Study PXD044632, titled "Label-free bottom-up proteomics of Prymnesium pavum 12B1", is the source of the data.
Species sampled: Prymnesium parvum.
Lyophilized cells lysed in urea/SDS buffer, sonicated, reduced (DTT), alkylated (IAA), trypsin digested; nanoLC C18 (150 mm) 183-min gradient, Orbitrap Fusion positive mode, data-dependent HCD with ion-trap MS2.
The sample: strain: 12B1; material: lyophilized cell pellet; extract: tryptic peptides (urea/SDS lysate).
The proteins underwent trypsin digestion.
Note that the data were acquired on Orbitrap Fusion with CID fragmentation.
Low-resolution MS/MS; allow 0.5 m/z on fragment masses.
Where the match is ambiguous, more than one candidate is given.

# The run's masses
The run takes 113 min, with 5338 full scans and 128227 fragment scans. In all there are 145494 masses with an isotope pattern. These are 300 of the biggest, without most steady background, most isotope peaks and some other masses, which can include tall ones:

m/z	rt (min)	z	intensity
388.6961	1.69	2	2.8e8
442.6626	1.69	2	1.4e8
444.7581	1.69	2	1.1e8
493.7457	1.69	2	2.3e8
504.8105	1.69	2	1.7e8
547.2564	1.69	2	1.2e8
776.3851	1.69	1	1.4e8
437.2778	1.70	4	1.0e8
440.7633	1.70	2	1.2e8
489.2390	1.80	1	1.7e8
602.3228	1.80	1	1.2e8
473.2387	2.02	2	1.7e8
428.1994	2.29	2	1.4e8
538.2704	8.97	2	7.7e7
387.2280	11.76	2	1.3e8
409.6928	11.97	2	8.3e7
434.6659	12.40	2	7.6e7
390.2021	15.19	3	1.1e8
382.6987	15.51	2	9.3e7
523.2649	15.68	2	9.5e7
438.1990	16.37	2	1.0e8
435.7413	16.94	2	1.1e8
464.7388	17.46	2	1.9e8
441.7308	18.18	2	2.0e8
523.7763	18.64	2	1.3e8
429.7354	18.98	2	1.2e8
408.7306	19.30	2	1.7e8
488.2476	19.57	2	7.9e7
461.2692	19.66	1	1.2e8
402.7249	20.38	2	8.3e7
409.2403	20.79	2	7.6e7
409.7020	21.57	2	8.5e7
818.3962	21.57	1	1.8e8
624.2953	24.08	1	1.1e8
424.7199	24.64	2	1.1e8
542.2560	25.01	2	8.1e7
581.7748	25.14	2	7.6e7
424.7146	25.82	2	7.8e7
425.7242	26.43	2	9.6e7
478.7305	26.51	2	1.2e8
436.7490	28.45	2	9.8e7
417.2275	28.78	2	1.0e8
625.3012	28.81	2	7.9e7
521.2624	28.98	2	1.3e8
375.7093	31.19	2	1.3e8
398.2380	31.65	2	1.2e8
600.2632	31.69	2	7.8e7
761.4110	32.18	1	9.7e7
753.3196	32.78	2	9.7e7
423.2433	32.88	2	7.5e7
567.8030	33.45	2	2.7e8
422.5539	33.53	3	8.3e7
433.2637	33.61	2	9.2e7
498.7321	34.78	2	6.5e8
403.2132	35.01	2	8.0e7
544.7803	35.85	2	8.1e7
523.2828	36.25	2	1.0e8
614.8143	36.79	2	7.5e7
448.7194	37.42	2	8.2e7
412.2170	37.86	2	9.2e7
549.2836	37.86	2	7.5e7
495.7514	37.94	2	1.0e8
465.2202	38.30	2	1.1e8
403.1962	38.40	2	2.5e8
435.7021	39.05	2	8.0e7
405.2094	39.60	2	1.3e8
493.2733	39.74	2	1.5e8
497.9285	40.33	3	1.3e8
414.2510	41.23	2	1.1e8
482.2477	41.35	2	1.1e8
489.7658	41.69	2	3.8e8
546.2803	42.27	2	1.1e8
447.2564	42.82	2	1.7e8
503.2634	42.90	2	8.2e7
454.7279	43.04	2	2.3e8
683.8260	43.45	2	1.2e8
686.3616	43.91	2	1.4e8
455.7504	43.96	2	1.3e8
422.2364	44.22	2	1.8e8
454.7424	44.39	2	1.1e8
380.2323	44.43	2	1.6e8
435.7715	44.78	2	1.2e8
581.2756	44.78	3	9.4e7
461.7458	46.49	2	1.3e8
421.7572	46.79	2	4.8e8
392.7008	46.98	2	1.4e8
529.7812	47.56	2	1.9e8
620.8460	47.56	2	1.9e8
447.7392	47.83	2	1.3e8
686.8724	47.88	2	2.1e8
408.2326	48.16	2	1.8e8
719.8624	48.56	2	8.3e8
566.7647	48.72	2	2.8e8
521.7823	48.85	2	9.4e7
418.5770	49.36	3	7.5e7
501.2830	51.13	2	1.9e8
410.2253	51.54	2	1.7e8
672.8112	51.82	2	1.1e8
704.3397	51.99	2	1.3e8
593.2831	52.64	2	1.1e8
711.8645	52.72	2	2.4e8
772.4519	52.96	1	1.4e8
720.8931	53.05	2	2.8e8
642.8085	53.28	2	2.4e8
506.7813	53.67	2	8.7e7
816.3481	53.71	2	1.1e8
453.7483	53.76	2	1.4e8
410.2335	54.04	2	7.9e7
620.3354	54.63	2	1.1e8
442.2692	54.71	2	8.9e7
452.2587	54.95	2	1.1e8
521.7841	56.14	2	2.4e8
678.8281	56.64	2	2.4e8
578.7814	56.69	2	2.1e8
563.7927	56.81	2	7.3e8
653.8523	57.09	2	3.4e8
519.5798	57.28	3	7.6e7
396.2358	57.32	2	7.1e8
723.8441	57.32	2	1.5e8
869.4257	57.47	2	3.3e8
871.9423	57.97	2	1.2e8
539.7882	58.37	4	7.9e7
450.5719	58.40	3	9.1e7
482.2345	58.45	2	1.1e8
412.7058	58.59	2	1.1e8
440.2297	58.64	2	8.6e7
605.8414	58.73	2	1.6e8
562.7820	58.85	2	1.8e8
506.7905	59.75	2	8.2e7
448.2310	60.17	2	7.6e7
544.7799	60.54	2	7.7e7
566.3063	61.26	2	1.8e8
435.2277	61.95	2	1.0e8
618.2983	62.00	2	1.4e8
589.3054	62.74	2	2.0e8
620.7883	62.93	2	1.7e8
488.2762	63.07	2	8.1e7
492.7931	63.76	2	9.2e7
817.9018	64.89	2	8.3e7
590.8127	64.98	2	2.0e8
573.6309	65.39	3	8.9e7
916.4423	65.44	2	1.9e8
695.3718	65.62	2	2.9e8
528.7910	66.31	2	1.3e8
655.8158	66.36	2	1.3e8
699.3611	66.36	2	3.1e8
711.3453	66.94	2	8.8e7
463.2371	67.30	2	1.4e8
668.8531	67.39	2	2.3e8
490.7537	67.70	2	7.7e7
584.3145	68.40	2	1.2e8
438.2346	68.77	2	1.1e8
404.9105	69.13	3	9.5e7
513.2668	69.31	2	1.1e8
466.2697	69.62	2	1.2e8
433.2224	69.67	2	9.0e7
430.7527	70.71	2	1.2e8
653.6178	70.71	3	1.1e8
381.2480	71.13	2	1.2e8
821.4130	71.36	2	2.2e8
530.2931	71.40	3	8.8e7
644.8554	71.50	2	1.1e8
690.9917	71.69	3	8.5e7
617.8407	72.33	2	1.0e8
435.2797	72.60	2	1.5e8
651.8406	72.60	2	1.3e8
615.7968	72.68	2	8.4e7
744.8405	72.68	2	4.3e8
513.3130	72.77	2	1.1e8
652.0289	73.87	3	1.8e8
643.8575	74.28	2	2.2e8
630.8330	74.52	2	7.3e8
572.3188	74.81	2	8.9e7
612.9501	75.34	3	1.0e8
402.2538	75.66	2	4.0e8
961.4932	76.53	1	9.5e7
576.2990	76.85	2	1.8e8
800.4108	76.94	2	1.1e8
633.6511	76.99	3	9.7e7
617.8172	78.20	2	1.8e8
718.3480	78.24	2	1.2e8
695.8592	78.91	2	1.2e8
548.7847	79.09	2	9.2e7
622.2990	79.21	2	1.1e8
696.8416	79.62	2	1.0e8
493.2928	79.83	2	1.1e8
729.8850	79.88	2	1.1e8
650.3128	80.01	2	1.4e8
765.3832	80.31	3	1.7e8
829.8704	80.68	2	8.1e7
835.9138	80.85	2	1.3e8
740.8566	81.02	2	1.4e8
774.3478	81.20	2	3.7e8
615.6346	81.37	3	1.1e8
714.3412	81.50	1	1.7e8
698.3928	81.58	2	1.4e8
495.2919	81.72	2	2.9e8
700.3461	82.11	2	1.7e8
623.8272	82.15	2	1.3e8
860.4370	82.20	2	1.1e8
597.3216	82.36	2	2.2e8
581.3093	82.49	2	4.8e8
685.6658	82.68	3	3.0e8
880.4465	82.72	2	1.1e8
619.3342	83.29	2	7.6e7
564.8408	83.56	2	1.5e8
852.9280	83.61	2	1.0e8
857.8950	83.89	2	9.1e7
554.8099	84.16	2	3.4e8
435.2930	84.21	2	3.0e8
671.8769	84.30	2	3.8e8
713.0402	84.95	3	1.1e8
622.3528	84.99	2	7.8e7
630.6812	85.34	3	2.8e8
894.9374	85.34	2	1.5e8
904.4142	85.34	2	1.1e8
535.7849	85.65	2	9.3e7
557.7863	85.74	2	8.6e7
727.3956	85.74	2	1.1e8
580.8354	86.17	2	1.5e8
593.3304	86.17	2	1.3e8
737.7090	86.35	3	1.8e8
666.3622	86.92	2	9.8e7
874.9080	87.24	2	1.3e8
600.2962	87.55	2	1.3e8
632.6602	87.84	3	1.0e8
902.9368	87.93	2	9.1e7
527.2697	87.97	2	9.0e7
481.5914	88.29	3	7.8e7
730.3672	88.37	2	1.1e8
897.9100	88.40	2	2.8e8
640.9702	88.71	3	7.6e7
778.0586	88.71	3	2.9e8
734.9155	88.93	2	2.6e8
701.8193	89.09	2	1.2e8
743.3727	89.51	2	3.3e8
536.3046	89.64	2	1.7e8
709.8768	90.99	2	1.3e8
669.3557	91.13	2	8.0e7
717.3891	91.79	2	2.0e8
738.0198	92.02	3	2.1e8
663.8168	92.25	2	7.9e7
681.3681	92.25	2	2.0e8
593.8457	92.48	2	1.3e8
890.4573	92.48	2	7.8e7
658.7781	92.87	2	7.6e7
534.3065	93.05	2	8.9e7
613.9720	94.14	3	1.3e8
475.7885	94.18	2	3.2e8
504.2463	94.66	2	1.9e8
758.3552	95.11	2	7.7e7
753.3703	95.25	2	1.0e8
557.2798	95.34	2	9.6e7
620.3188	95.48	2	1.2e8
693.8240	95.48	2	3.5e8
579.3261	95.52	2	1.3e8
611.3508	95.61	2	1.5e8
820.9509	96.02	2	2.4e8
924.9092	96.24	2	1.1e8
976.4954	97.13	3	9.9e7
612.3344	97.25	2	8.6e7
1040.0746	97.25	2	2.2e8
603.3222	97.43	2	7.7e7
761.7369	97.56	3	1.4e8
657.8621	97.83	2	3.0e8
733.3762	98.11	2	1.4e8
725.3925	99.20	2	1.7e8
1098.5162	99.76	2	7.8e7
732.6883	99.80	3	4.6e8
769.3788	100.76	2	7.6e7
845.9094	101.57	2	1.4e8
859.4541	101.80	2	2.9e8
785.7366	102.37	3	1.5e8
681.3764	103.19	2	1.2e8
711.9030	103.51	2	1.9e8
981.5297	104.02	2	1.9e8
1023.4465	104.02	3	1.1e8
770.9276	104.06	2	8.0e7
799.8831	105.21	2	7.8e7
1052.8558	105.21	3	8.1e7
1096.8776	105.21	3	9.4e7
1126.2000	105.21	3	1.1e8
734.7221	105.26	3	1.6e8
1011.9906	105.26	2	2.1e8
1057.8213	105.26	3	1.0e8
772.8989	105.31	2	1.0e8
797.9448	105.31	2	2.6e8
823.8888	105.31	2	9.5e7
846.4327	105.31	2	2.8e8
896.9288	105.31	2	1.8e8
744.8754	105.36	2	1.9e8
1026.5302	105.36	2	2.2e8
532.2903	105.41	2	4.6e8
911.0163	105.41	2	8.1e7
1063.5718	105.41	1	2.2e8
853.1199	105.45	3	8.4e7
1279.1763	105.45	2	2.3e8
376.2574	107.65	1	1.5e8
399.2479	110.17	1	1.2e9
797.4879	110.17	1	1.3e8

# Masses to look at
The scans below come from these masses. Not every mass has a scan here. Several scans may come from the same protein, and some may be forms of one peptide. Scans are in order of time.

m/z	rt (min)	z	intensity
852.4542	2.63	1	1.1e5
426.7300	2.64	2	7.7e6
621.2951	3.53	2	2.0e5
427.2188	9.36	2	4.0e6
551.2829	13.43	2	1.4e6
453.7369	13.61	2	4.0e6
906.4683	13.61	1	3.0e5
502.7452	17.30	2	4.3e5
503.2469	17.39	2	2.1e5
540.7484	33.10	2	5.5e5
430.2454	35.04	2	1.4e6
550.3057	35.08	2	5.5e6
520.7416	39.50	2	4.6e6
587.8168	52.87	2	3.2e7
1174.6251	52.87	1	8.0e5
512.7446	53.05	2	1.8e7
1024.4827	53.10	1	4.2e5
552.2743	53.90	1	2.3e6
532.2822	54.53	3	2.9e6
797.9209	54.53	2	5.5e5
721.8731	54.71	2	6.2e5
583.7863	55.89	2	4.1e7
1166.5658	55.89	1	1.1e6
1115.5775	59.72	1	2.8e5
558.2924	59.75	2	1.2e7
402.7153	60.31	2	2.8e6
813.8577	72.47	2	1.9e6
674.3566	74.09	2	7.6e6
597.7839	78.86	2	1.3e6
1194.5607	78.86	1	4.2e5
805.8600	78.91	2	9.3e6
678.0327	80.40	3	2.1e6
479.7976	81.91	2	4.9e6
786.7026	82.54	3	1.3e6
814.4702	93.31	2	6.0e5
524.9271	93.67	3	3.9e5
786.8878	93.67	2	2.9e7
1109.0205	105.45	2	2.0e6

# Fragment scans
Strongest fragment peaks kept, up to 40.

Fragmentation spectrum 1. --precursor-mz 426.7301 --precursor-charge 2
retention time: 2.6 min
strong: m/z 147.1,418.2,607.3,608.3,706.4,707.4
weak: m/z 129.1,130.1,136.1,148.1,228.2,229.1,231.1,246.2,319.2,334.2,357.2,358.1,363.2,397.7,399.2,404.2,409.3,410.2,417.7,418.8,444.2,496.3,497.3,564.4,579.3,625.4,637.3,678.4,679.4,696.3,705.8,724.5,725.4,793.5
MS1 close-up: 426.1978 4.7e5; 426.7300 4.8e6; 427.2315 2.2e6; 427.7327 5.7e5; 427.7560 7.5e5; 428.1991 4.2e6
Best match: RAESYVK, firm, 99%
Assigned peaks:
* 706.4 = b6
* 607.3 = b5
* 147.1 = y1
* 418.2 = prec-18^2
* 130.1 = y1-17
* 357.2 = b3
* 678.4 = a6 or y6-18
* 129.1 = a1 or y1-18
* 496.3 = y4
* 246.2 = y2
* 409.3 = y3
* 579.3 = a5
* 497.3 = y4 13C
* 136.1 = imm Y
* 444.2 = b4
* 358.1 = b3 13C
* 696.3 = y6
* 625.4 = y5

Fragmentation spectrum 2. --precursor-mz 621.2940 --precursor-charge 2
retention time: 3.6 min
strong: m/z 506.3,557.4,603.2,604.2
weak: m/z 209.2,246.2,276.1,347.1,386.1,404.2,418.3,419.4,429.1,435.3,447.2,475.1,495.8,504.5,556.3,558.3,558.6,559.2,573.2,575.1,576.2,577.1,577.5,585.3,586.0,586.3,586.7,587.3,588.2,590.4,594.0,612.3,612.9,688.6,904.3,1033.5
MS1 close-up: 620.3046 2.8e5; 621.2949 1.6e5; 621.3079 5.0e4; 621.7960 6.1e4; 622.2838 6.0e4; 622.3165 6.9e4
Best match: HAESEQNVATR, good, 90%
Assigned peaks:
* 276.1 = y2
* 612.3 = prec-18^2
* 1033.5 = y9
* 347.1 = y3
* 904.3 = y8
* 209.2 = b2

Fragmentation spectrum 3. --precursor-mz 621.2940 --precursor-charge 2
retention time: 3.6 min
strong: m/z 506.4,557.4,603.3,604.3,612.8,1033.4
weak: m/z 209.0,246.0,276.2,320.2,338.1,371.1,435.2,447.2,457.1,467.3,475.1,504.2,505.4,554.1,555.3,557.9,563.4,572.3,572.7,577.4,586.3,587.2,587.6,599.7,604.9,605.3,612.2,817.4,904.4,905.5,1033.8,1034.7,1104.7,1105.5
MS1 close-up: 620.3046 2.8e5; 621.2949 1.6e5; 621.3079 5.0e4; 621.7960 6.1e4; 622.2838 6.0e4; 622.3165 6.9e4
Same precursor as scan 2 and at about the same time. Recurring here: that scan's b2, y2, y8 and y9.
Best match: HAESEQNVATR, firm, 99%
Assigned peaks:
* 1033.4 = y9
* 209.0 = b2
* 904.4 = y8
* 612.2 = prec-18^2
* 320.2 = b3-18
* 276.2 = y2
* 338.1 = b3
* 905.5 = y8 13C
* 1104.7 = y10
* 554.1 = b5
* 817.4 = y7
* 1105.5 = y10 13C

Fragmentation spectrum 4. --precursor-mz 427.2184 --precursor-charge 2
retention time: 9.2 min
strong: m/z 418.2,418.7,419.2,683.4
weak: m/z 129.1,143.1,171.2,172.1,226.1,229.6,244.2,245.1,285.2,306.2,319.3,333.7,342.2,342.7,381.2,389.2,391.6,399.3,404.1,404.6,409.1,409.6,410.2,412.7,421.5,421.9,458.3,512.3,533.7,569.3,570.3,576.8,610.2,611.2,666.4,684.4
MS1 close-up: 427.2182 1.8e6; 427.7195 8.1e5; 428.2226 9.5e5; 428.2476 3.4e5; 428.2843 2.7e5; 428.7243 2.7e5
Best match: GINGMHPK, firm, 99%
Assigned peaks:
* 418.7 = prec-18^2
* 683.4 = y6
* 143.1 = a2
* 342.2 = b4
* 684.4 = y6 13C
* 244.2 = y2
* 569.3 = y5
* 610.2 = b6
* 171.2 = b2
* 512.3 = y4
* 570.3 = y5 13C
* 285.2 = b3
* 226.1 = y2-18
* 381.2 = y3
* 666.4 = y6-17
* 129.1 = y1-18

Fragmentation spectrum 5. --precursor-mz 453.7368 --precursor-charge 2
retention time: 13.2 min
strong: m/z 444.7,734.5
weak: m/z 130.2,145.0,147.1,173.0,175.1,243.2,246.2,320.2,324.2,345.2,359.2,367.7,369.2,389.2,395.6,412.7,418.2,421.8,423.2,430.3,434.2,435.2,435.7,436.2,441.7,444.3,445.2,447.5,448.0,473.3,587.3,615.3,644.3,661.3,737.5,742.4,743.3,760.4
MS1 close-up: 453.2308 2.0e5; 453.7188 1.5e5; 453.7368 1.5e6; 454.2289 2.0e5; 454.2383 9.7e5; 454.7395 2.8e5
Best match: ATM(+15.99)NNLVK, firm, 99%
Assigned peaks:
* 444.7 = prec-18^2
* 734.5 = y6
* 587.3 = y5
* 418.2 = y7^2
* 367.7 = y6^2
* 147.1 = y1
* 760.4 = b7
* 173.0 = b2
* 743.3 = b7-17
* 246.2 = y2
* 742.4 = b7-18
* 644.3 = b6-17
* 145.0 = a2
* 661.3 = b6
* 359.2 = y3
* 473.3 = y4
* 320.2 = b3
* 434.2 = b4

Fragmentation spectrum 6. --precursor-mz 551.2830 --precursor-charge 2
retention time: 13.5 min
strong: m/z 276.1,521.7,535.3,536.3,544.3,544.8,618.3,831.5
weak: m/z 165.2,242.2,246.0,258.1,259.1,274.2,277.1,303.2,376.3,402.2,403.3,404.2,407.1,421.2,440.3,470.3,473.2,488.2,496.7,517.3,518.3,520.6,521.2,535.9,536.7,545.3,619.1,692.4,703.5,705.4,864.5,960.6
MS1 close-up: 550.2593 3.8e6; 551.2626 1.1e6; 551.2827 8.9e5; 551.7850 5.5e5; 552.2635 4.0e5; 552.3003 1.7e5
Best match: no confident match

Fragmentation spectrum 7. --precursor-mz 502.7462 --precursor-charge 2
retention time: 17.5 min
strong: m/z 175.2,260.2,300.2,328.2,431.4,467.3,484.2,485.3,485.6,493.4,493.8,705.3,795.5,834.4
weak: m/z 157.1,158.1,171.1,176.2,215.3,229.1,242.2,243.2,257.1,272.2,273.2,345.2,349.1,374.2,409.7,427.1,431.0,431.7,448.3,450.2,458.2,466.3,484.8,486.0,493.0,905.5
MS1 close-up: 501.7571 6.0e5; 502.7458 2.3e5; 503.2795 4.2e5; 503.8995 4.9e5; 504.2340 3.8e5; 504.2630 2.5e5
Best match: VAEADAVDSK, firm, 99%
Assigned peaks:
* 834.4 = y8
* 260.2 = y5^2
* 493.4 = prec-18^2
* 705.3 = y7
* 300.2 = b3
* 171.1 = b2
* 448.3 = y4
* 905.5 = y9
* 272.2 = a3
* 349.1 = y3

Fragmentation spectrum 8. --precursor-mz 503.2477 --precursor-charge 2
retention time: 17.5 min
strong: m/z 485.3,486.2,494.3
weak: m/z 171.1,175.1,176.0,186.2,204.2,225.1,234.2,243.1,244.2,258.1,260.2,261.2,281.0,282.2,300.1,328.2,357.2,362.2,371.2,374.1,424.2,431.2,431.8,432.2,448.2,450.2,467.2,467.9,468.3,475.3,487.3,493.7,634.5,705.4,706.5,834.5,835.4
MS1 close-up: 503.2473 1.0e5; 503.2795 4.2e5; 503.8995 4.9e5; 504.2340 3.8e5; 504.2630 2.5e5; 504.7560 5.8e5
Best match: VAEADAVDSK selected as M+1, firm, 99%
Assigned peaks:
* 493.7 = prec-18^2
* 834.5 = y8
* 300.1 = b3
* 705.4 = y7
* 171.1 = b2
* 835.4 = y8 13C
* 282.2 = b3-18
* 448.2 = y4
* 260.2 = y5^2
* 706.5 = y7 13C
* 431.2 = y4-17
* 234.2 = y2
* 371.2 = b4

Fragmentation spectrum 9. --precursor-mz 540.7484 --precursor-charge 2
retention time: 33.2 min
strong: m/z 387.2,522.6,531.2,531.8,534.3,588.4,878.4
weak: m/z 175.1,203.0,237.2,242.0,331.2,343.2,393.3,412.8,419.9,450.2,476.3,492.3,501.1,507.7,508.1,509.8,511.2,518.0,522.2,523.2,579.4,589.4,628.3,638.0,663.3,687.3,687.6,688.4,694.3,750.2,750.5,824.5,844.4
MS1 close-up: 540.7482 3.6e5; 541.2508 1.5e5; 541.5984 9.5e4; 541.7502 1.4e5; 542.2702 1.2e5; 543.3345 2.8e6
Best match: TTGASEFPDR, firm, 99%
Assigned peaks:
* 531.8 = prec-18^2
* 878.4 = y8
* 534.3 = y4
* 387.2 = y3
* 331.2 = b4
* 750.2 = y6
* 203.0 = b2
* 175.1 = y1 or a2
* 694.3 = b7
* 663.3 = y5
* 242.0 = b3-18

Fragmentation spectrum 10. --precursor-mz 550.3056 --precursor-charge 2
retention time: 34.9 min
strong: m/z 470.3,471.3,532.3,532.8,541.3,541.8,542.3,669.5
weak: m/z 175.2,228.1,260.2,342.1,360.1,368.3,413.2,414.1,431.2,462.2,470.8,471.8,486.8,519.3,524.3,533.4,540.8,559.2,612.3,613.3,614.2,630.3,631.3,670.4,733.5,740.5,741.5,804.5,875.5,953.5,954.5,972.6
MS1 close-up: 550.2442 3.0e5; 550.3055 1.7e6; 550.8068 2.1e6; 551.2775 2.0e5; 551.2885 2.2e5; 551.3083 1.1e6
Best match: GTSNAQAPLLK, firm, 99%
Assigned peaks:
* 541.8 = prec-18^2
* 470.3 = y4
* 669.5 = y6
* 953.5 = b10
* 630.3 = b7
* 414.1 = b5-17
* 670.4 = y6 13C
* 613.3 = b7-17
* 954.5 = b10 13C
* 740.5 = y7
* 431.2 = b5
* 360.1 = b4
* 413.2 = b5-18
* 612.3 = b7-18
* 631.3 = b7 13C
* 524.3 = y5-17
* 741.5 = y7 13C
* 260.2 = y2
* 342.1 = b4-18
* 614.2 = b7-17 13C
* 559.2 = b6
* 228.1 = b3-18

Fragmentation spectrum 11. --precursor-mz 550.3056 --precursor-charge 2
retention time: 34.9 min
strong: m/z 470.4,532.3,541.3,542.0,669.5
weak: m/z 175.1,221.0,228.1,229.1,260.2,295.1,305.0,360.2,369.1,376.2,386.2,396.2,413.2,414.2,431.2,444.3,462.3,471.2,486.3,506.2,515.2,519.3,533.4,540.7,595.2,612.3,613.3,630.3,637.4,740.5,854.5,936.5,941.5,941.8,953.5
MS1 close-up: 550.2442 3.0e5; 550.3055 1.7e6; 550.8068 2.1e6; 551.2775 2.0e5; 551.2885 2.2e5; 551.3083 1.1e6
The same precursor as scan 10 and at about the same time. Recurring here: that scan's b4, b5, b7, b10, y2, y4, y6 and y7.
Best match: GTSNAQAPLLK, firm, 99%
Assigned peaks:
* 470.4 = y4
* 669.5 = y6
* 360.2 = b4
* 471.2 = y4 13C
* 953.5 = b10
* 630.3 = b7
* 431.2 = b5
* 740.5 = y7
* 613.3 = b7-17
* 414.2 = b5-17
* 612.3 = b7-18
* 229.1 = b3-17
* 413.2 = b5-18
* 854.5 = y8
* 941.5 = y9
* 936.5 = b10-17
* 260.2 = y2
* 228.1 = b3-18

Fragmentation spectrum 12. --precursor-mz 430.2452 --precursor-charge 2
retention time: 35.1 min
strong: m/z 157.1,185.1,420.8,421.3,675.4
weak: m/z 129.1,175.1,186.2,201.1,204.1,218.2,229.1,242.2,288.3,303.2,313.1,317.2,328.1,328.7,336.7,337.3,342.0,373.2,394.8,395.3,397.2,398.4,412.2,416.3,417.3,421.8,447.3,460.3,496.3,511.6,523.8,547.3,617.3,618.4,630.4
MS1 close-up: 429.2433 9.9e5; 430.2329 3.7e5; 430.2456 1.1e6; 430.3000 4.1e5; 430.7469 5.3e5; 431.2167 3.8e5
Best match: ALGASLEAK, firm, 99%
Assigned peaks:
* 675.4 = y7
* 420.8 = prec-18^2
* 185.1 = b2
* 157.1 = a2
* 547.3 = y5
* 313.1 = b4
* 618.4 = y6
* 129.1 = y1-18
* 201.1 = y2-17
* 242.2 = b3
* 218.2 = y2
* 460.3 = y4

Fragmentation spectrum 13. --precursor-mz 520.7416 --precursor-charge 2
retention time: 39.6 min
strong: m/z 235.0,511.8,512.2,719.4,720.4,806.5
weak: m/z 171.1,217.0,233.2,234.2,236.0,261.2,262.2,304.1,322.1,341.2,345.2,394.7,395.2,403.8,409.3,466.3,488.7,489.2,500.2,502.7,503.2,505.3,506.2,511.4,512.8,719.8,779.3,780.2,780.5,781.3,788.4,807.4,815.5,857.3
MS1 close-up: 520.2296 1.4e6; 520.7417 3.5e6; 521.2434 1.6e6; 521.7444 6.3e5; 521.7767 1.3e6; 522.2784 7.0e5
Best match: M(+15.99)SSPVGGFSR, firm, 99%
Assigned peaks:
* 719.4 = y7
* 511.8 = prec-18^2
* 235.0 = b2
* 806.5 = y8
* 322.1 = b3
* 262.2 = y2
* 466.3 = y4
* 304.1 = b3-18
* 779.3 = b8
* 807.4 = y8 13C
* 500.2 = b5-18
* 409.3 = y3
* 505.3 = y5-18
* 217.0 = b2-18
* 788.4 = y8-18
* 403.8 = y8^2

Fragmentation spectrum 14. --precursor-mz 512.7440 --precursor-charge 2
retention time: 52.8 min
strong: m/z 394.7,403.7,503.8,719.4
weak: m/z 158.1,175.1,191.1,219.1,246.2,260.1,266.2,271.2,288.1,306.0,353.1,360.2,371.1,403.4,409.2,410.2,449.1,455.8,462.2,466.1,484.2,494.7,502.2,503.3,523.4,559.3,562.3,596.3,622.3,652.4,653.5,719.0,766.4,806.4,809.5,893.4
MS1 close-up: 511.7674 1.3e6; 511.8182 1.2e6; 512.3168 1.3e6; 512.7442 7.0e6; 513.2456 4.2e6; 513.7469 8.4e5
Against scan 13, this peptide measures about 16.00 Da lighter. Shared peaks include that scan's y3, y4, y7, y8 and y8^2. Shifted by that mass: scan 13's b2 to 219.1, b3 to 306.0.
Best match: MSSPVGGFSR, firm, 99%
Assigned peaks:
* 394.7 = y8-18^2
* 719.4 = y7
* 403.7 = y8^2
* 503.8 = prec-18^2
* 806.4 = y8
* 523.4 = y5
* 288.1 = b3-18
* 893.4 = y9
* 219.1 = b2
* 360.2 = y7^2
* 175.1 = y1
* 306.0 = b3
* 409.2 = y3
* 466.1 = y4
* 191.1 = a2
* 502.2 = b5
* 158.1 = y1-17
* 622.3 = y6
* 484.2 = b5-18
* 559.3 = b6
* 449.1 = y4-17

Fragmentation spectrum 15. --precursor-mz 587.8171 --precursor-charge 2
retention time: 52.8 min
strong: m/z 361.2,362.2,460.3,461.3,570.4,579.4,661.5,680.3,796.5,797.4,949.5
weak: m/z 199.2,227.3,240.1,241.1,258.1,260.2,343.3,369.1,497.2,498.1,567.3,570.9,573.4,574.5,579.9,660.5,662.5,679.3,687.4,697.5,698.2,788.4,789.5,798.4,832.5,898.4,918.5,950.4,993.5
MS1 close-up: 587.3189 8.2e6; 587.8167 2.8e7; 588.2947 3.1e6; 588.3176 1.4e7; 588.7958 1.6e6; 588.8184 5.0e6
Best match: EQEQSLVTLK, firm, 99%
Assigned peaks:
* 361.2 = y3
* 460.3 = y4
* 796.5 = b7-18
* 660.5 = y6
* 240.1 = b2-18
* 497.2 = b4-18
* 369.1 = b3-18
* 573.4 = y5
* 260.2 = y2
* 258.1 = b2
* 343.3 = y3-18
* 898.4 = b8-17
* 687.4 = a6
* 697.5 = b6-18
* 788.4 = y7

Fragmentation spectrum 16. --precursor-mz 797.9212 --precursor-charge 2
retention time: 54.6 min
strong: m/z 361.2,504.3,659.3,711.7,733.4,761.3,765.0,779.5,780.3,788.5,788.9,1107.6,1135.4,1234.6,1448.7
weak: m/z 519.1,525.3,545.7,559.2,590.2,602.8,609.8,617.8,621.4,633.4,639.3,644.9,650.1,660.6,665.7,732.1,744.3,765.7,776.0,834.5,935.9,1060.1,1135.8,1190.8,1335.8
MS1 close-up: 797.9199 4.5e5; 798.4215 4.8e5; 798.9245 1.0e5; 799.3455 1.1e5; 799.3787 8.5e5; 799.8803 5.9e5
Compared with scan 15, the neutral mass is about 420.21 Da heavier. Shared peaks include scan 15's y3, y6 and y7.
Best match: TYREQEQSLVTLK, firm, 99%
Assigned peaks:
* 1234.6 = b10
* 1448.7 = b12
* 361.2 = y3
* 788.9 = prec-18^2
* 788.5 = y7
* 1135.4 = b9
* 1335.8 = b11
* 660.6 = y6

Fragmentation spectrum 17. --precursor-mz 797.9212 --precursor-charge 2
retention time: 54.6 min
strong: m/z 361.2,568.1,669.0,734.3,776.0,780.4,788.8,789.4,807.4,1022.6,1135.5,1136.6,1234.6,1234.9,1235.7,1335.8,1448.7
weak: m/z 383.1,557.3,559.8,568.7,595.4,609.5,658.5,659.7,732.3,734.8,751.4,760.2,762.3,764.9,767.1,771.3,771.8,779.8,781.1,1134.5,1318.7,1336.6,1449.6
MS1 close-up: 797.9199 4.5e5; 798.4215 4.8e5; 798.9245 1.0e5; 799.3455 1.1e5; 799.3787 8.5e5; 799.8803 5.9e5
Same precursor as scan 16 and at about the same time. The peaks in common include that scan's b9, b10, b11, b12 and y3.
Best match: TYREQEQSLVTLK, firm, 99%
Assigned peaks:
* 788.8 = prec-18^2
* 361.2 = y3
* 1448.7 = b12
* 1335.8 = b11
* 1234.6 = b10
* 807.4 = b6
* 1135.5 = b9
* 1022.6 = b8
* 1449.6 = b12 13C
* 1318.7 = b11-17
* 771.3 = y7-17

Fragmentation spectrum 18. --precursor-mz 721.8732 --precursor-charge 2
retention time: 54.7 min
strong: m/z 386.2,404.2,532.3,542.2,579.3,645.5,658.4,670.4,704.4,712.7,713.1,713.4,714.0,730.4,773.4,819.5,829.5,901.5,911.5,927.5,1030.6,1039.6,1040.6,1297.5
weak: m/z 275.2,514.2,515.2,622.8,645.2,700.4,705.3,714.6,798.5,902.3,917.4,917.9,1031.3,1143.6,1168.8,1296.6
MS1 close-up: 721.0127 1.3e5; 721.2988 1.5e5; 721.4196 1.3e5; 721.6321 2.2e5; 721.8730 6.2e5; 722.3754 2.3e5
Best match: VAELEQQLQEQK, firm, 99%
Assigned peaks:
* 911.5 = b8
* 532.3 = y4
* 1039.6 = b9
* 404.2 = y3
* 901.5 = y7
* 713.1 = prec-18^2
* 645.5 = y5
* 542.2 = b5
* 773.4 = y6
* 1030.6 = y8
* 1040.6 = b9 13C
* 670.4 = b6
* 275.2 = y2
* 515.2 = y4-17
* 514.2 = a5 or y4-18
* 798.5 = b7
* 902.3 = y7 13C
* 1296.6 = b11
* 1143.6 = y9

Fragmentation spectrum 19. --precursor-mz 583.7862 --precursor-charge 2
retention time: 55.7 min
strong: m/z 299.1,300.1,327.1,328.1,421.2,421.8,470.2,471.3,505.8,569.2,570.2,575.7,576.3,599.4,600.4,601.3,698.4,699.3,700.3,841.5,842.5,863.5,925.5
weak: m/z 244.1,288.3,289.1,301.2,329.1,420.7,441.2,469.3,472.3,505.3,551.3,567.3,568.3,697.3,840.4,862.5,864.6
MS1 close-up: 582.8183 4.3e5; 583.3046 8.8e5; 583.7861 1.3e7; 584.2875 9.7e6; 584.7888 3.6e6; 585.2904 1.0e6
Best match: GTFYVEPEPK, good, 90%
Assigned peaks:
* 470.2 = y4
* 698.4 = y6
* 599.4 = y5
* 568.3 = b5
* 288.3 = b3-18
* 244.1 = y2
* 441.2 = a4
* 697.3 = b6
* 469.3 = b4

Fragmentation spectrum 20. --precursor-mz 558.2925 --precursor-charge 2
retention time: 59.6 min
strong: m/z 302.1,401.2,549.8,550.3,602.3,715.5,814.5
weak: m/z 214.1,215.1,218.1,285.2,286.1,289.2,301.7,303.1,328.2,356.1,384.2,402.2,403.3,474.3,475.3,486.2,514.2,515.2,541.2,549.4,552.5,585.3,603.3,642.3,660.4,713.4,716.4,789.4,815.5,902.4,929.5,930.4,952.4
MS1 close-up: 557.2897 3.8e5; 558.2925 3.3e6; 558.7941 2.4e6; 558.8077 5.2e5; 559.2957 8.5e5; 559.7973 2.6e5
Best match: WDVIQANAAK, firm, 99%
Assigned peaks:
* 715.5 = y7
* 602.3 = y6
* 302.1 = b2
* 814.5 = y8
* 401.2 = b3
* 474.3 = y5
* 815.5 = y8 13C
* 716.4 = y7 13C
* 514.2 = b4
* 549.4 = prec-18^2
* 603.3 = y6 13C
* 403.3 = y4
* 642.3 = b5
* 402.2 = b3 13C
* 486.2 = a4
* 384.2 = b3-17
* 929.5 = y9
* 713.4 = b6
* 475.3 = y5 13C
* 515.2 = b4 13C
* 952.4 = b9-17
* 289.2 = y3
* 585.3 = y6-17
* 218.1 = y2
* 301.7 = y6^2
* 930.4 = y9 13C

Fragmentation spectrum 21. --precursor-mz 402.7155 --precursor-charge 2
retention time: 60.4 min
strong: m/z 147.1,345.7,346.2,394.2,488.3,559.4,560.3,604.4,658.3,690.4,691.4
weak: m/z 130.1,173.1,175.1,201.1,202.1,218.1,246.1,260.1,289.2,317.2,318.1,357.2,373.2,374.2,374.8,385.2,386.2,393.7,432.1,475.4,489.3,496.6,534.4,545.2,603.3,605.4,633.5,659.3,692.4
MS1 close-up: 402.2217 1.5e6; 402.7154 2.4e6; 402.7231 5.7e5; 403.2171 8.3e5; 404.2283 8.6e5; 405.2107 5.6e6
Best match: GGMADLIK, firm, 99%
Assigned peaks:
* 559.4 = y5
* 345.7 = y6^2
* 560.3 = y5 13C
* 658.3 = b7
* 690.4 = y6
* 147.1 = y1
* 488.3 = y4
* 246.1 = b3
* 393.7 = prec-18^2
* 659.3 = b7 13C
* 317.2 = b4
* 260.1 = y2
* 489.3 = y4 13C
* 130.1 = y1-17
* 373.2 = y3
* 289.2 = a4
* 545.2 = b6
* 432.1 = b5
* 218.1 = a3

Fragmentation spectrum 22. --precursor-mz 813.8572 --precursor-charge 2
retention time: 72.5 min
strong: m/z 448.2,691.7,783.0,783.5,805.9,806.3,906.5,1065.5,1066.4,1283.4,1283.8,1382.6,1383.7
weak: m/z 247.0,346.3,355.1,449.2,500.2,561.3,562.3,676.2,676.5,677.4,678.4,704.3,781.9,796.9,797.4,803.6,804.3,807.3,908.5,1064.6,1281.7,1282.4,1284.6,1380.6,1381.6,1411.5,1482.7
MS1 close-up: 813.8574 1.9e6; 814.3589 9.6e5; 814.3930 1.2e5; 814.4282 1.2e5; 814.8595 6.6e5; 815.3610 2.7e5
Best match: VM(+15.99)VGC(+57.02)GTVMDIDDAK, firm, 99%
Assigned peaks:
* 1066.4 = b10
* 448.2 = y4
* 906.5 = y8
* 561.3 = y5
* 346.3 = b3
* 1281.7 = y12
* 1381.6 = a13
* 247.0 = b2
* 676.2 = y6
* 1380.6 = y13
* 1064.6 = y10
* 449.2 = y4 13C

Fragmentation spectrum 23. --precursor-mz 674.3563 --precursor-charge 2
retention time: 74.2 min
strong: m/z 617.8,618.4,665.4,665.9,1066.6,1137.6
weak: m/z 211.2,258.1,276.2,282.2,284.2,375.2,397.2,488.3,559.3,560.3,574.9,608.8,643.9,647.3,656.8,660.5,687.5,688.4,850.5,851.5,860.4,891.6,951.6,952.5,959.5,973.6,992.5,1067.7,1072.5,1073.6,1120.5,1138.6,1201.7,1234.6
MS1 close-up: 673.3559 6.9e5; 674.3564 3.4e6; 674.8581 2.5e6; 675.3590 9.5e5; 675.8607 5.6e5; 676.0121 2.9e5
Best match: LPADTYQALVEK, firm, 99%
Assigned peaks:
* 617.8 = y11^2
* 1137.6 = y10
* 665.4 = prec-18^2
* 1066.6 = y9
* 1138.6 = y10 13C
* 951.6 = y8
* 850.5 = y7
* 397.2 = b4
* 559.3 = y5
* 375.2 = y3
* 687.5 = y6
* 276.2 = y2
* 488.3 = y4
* 1201.7 = b11
* 258.1 = y2-18
* 952.5 = y8 13C
* 860.4 = b8
* 1067.7 = y9 13C
* 1072.5 = b10
* 973.6 = b9
* 211.2 = b2
* 1120.5 = y10-17
* 282.2 = b3
* 1234.6 = y11
* 1073.6 = b10 13C
* 608.8 = y11-18^2

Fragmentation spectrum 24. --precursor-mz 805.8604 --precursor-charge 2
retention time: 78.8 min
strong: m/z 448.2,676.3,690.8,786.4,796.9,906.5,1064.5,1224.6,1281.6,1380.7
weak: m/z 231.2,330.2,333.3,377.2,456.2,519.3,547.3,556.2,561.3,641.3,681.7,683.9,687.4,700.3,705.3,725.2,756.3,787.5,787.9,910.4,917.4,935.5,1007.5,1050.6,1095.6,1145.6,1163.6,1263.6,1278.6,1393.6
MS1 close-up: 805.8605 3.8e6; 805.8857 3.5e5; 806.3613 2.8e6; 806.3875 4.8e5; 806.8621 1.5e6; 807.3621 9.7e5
Compared with scan 22, this peptide measures about 15.99 Da lighter. Shared peaks include that scan's y4, y5, y6, y8, y10, y12 and y13. Moved by the same mass: scan 22's b2 to 231.2, b3 to 330.2, b10 to 1050.6.
Best match: VMVGC(+57.02)GTVMDIDDAK, firm, 99%
Assigned peaks:
* 690.8 = y13^2
* 1281.6 = y12
* 1064.5 = y10
* 796.9 = prec-18^2
* 676.3 = y6
* 906.5 = y8
* 1380.7 = y13
* 1224.6 = y11
* 786.4 = b8-18
* 448.2 = y4
* 561.3 = y5
* 1163.6 = b11
* 1007.5 = y9
* 687.4 = b7-18
* 705.3 = b7
* 547.3 = b5
* 1393.6 = b13
* 756.3 = y14^2
* 1145.6 = b11-18
* 935.5 = b9
* 1050.6 = b10
* 1278.6 = b12
* 330.2 = b3
* 917.4 = b9-18
* 333.3 = y3
* 641.3 = y12^2
* 787.5 = b8-18 13C
* 1263.6 = y12-18
* 231.2 = b2
* 519.3 = a5

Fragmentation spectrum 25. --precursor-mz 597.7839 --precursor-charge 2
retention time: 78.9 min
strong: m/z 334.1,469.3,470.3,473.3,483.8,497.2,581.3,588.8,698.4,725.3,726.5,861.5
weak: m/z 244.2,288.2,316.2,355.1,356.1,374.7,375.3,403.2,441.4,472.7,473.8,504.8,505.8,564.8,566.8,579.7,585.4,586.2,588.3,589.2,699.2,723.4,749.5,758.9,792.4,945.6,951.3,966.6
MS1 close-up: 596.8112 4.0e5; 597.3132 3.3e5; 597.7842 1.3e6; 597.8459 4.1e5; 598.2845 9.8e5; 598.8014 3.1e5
Relative to scan 19, this peptide measures about 28.00 Da heavier. Recurring here: that scan's y2, y4 and y6. Moved by the same mass: that scan's b4 to 497.2, b6 to 725.3.
Best match: (+27.99)-GTFYVEPEPK, good, 90%
Assigned peaks:
* 497.2 = b4
* 698.4 = y6
* 470.3 = y4
* 588.8 = prec-18^2
* 861.5 = y7
* 725.3 = b6
* 334.1 = b3
* 469.3 = a4
* 244.2 = y2
* 951.3 = b8
* 316.2 = b3-18
* 504.8 = y8^2
* 356.1 = y3-17
* 355.1 = y3-18

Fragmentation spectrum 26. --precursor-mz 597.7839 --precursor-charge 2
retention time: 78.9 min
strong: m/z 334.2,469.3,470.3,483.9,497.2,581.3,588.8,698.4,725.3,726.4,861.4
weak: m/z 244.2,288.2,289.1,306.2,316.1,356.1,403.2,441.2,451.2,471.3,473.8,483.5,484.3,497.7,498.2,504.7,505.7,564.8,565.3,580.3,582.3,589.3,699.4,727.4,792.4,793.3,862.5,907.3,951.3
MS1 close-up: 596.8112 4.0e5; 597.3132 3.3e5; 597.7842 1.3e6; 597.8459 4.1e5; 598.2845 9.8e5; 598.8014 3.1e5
Same precursor as scan 25 and at about the same time. Recurring here: scan 25's b4, b6, b8, y2, y4, y6, y7 and y8^2.
Best match: (+27.99)-GTFYVEPEPK, good, 90%
Assigned peaks:
* 497.2 = b4
* 470.3 = y4
* 698.4 = y6
* 334.2 = b3
* 861.4 = y7
* 588.8 = prec-18^2
* 725.3 = b6
* 244.2 = y2
* 862.5 = y7 13C
* 699.4 = y6 13C
* 316.1 = b3-18
* 471.3 = y4 13C
* 504.7 = y8^2
* 356.1 = y3-17
* 306.2 = a3
* 951.3 = b8

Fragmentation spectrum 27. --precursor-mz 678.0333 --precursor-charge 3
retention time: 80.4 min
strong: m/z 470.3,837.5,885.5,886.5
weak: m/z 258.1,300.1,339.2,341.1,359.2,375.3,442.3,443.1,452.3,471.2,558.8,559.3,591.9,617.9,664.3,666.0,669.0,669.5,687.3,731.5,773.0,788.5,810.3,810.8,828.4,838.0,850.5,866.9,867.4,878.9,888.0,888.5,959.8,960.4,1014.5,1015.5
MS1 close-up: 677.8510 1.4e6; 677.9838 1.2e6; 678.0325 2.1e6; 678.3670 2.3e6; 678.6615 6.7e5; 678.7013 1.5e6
Relative to scan 23, this peptide measures about 684.38 Da heavier. Shared peaks include that scan's y3, y5, y6, y7 and y11^2.
Best match: SAVTPTKLPADTYQALVEK, firm, 99%
Assigned peaks:
* 470.3 = y4-18
* 837.5 = y15^2
* 888.0 = y16^2
* 359.2 = b4
* 687.3 = y6
* 669.5 = y6-18
* 341.1 = b4-18
* 828.4 = y15-18^2
* 878.9 = b17^2 or y16-18^2
* 375.3 = y3
* 258.1 = b3
* 559.3 = y5
* 617.9 = y11^2
* 664.3 = b13-18^2
* 471.2 = y4-18 13C
* 773.0 = b15^2
* 850.5 = y7
* 591.9 = b12^2
* 558.8 = y15^3

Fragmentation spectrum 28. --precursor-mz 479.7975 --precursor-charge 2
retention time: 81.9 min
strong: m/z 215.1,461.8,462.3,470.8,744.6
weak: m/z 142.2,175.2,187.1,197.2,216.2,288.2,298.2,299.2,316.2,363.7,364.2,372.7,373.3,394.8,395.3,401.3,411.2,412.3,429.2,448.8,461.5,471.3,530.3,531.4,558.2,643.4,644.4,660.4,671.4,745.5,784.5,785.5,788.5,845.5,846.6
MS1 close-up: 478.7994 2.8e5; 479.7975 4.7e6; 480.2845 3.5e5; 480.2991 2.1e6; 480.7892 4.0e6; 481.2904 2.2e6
Best match: ITTLELLR, firm, 99%
Assigned peaks:
* 744.6 = y6
* 470.8 = prec-18^2
* 215.1 = b2
* 745.5 = y6 13C
* 530.3 = y4
* 187.1 = a2
* 363.7 = y6-18^2
* 401.3 = y3
* 643.4 = y5
* 298.2 = b3-18
* 429.2 = b4
* 845.5 = y7
* 531.4 = y4 13C
* 411.2 = b4-18
* 372.7 = y6^2
* 175.2 = y1
* 644.4 = y5 13C
* 671.4 = b6
* 784.5 = b7
* 197.2 = b2-18
* 846.6 = y7 13C
* 558.2 = b5
* 785.5 = b7 13C
* 316.2 = b3

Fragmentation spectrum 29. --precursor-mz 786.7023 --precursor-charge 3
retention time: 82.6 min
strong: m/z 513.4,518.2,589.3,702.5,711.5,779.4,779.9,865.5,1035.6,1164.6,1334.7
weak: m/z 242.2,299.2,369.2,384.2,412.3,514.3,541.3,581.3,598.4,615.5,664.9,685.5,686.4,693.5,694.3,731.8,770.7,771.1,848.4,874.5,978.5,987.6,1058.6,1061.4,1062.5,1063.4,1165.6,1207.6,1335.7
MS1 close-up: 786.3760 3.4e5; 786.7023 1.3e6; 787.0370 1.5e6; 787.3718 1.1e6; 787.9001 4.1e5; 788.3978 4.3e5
Best match: none found

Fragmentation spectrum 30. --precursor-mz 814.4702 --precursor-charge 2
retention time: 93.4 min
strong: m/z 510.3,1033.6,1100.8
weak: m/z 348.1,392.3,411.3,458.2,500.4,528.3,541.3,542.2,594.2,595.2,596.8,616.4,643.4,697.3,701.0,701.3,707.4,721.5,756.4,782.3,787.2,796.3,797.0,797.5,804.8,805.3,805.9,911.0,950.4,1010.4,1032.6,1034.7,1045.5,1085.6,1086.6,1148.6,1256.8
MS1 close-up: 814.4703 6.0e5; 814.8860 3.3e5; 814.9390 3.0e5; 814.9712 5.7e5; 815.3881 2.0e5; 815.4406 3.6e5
Best match: not identified

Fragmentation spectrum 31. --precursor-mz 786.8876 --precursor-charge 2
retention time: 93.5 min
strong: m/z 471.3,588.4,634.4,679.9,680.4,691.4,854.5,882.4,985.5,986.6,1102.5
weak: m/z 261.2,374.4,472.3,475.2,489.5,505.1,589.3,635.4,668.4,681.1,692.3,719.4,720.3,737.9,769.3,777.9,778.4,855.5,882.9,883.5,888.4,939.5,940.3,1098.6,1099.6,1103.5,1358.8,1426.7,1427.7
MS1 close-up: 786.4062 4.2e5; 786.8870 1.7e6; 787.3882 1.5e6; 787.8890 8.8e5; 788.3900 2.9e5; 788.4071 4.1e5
Best match: VDPYIMYGYPNLK, firm, 99%
Assigned peaks:
* 679.9 = y11^2
* 471.3 = y4
* 985.5 = y8
* 1102.5 = b9
* 691.4 = y6
* 854.5 = y7
* 588.4 = b5
* 634.4 = y5
* 882.4 = b7
* 986.6 = y8 13C
* 719.4 = b6
* 1103.5 = b9 13C
* 939.5 = b8
* 1098.6 = y9
* 855.5 = y7 13C
* 692.3 = y6 13C
* 374.4 = y3
* 472.3 = y4 13C
* 720.3 = b6 13C
* 475.2 = b4
* 1099.6 = y9 13C
* 635.4 = y5 13C
* 1426.7 = b12
* 589.3 = b5 13C
* 1427.7 = b12 13C
* 777.9 = prec-18^2
* 940.3 = b8 13C
* 1358.8 = y11
* 737.9 = y12^2

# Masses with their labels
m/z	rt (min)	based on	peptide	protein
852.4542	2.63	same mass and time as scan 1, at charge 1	RAESYVK	60S ribosomal protein L7 (A0AB34IG56)
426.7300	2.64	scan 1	RAESYVK	60S ribosomal protein L7 (A0AB34IG56)
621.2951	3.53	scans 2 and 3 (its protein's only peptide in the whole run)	HAESEQNVATR	Histidine phosphatase family protein (A0AB34IZ98) (rests on one peptide)
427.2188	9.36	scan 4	GINGMHPK	60S ribosomal protein L7 (A0AB34IG56)
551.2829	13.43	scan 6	unlabelled	-
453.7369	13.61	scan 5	ATM(+15.99)NNLVK	60S ribosomal protein L7 (A0AB34IG56)
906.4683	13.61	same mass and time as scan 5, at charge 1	ATM(+15.99)NNLVK	60S ribosomal protein L7 (A0AB34IG56)
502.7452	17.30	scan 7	VAEADAVDSK	Cilia- and flagella-associated protein 157 (A0AB34K4W3)
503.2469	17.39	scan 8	VAEADAVDSK selected as M+1	Cilia- and flagella-associated protein 157 (A0AB34K4W3)
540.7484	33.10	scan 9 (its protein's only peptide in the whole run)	TTGASEFPDR	Apple domain-containing protein (A0AB34IKQ0) (rests on one peptide)
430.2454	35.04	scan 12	ALGASLEAK	isoleucine--tRNA ligase (A0AB34JXM8)
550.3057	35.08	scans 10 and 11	GTSNAQAPLLK	Formate nitrite transporter (A0AB34KA63)
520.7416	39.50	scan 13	M(+15.99)SSPVGGFSR	60S ribosomal protein L7 (A0AB34IG56)
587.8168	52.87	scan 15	EQEQSLVTLK	60S ribosomal protein L7 (A0AB34IG56)
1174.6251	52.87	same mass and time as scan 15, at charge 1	EQEQSLVTLK	60S ribosomal protein L7 (A0AB34IG56)
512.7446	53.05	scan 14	MSSPVGGFSR	60S ribosomal protein L7 (A0AB34IG56)
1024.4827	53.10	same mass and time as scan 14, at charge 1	MSSPVGGFSR	60S ribosomal protein L7 (A0AB34IG56)
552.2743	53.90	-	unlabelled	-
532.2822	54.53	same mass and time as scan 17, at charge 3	TYREQEQSLVTLK	60S ribosomal protein L7 (A0AB34IG56)
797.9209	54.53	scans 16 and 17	TYREQEQSLVTLK	60S ribosomal protein L7 (A0AB34IG56)
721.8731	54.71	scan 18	VAELEQQLQEQK	Cilia- and flagella-associated protein 157 (A0AB34K4W3)
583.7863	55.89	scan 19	GTFYVEPEPK	60S ribosomal protein L7 (A0AB34IG56)
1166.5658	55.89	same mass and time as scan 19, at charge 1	GTFYVEPEPK	60S ribosomal protein L7 (A0AB34IG56)
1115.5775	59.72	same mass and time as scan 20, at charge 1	WDVIQANAAK	2-dehydro-3-deoxy-phosphogluconate aldolase (A0AB34IZ31)
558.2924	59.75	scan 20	WDVIQANAAK	2-dehydro-3-deoxy-phosphogluconate aldolase (A0AB34IZ31)
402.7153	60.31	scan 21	GGMADLIK	Formate nitrite transporter (A0AB34KA63)
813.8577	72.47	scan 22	VM(+15.99)VGC(+57.02)GTVMDIDDAK	2-dehydro-3-deoxy-phosphogluconate aldolase (A0AB34IZ31)
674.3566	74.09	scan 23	LPADTYQALVEK	Formate nitrite transporter (A0AB34KA63)
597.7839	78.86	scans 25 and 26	(+27.99)-GTFYVEPEPK	60S ribosomal protein L7 (A0AB34IG56)
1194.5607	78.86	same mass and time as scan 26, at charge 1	(+27.99)-GTFYVEPEPK	60S ribosomal protein L7 (A0AB34IG56)
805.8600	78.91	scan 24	VMVGC(+57.02)GTVMDIDDAK	2-dehydro-3-deoxy-phosphogluconate aldolase (A0AB34IZ31)
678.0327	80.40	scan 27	SAVTPTKLPADTYQALVEK	Formate nitrite transporter (A0AB34KA63)
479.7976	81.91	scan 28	ITTLELLR	Formate nitrite transporter (A0AB34KA63)
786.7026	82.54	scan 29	unlabelled	-
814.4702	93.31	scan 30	unlabelled	-
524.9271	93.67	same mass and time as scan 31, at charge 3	VDPYIMYGYPNLK	60S ribosomal protein L7 (A0AB34IG56)
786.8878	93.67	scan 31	VDPYIMYGYPNLK	60S ribosomal protein L7 (A0AB34IG56)
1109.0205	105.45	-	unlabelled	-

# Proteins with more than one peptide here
- Scans 1, 4, 5, 13, 14, 15, 16, 17, 19, 25, 26 and 31: 8 peptides of 60S ribosomal protein L7 (AB1Y20_013660, A0AB34IG56). These scans cover residues 43-62, 69-78, 87-94, 118-138 and 206-215 of its 241 residues.
- Scans 7, 8 and 18: 2 peptides of Cilia- and flagella-associated protein 157 (AB1Y20_000492, A0AB34K4W3). These scans cover residues 94-103 and 239-250 of its 471 residues.
- Scans 10, 11, 21, 23, 27 and 28: 5 peptides of Formate nitrite transporter (AB1Y20_001132, A0AB34KA63). These scans cover residues 37-66, 139-146 and 174-181 of its 296 residues.
- Scans 20, 22 and 24: 2 peptides of 2-dehydro-3-deoxy-phosphogluconate aldolase (AB1Y20_006715, A0AB34IZ31). These scans cover residues 95-109 and 224-233 of its 243 residues.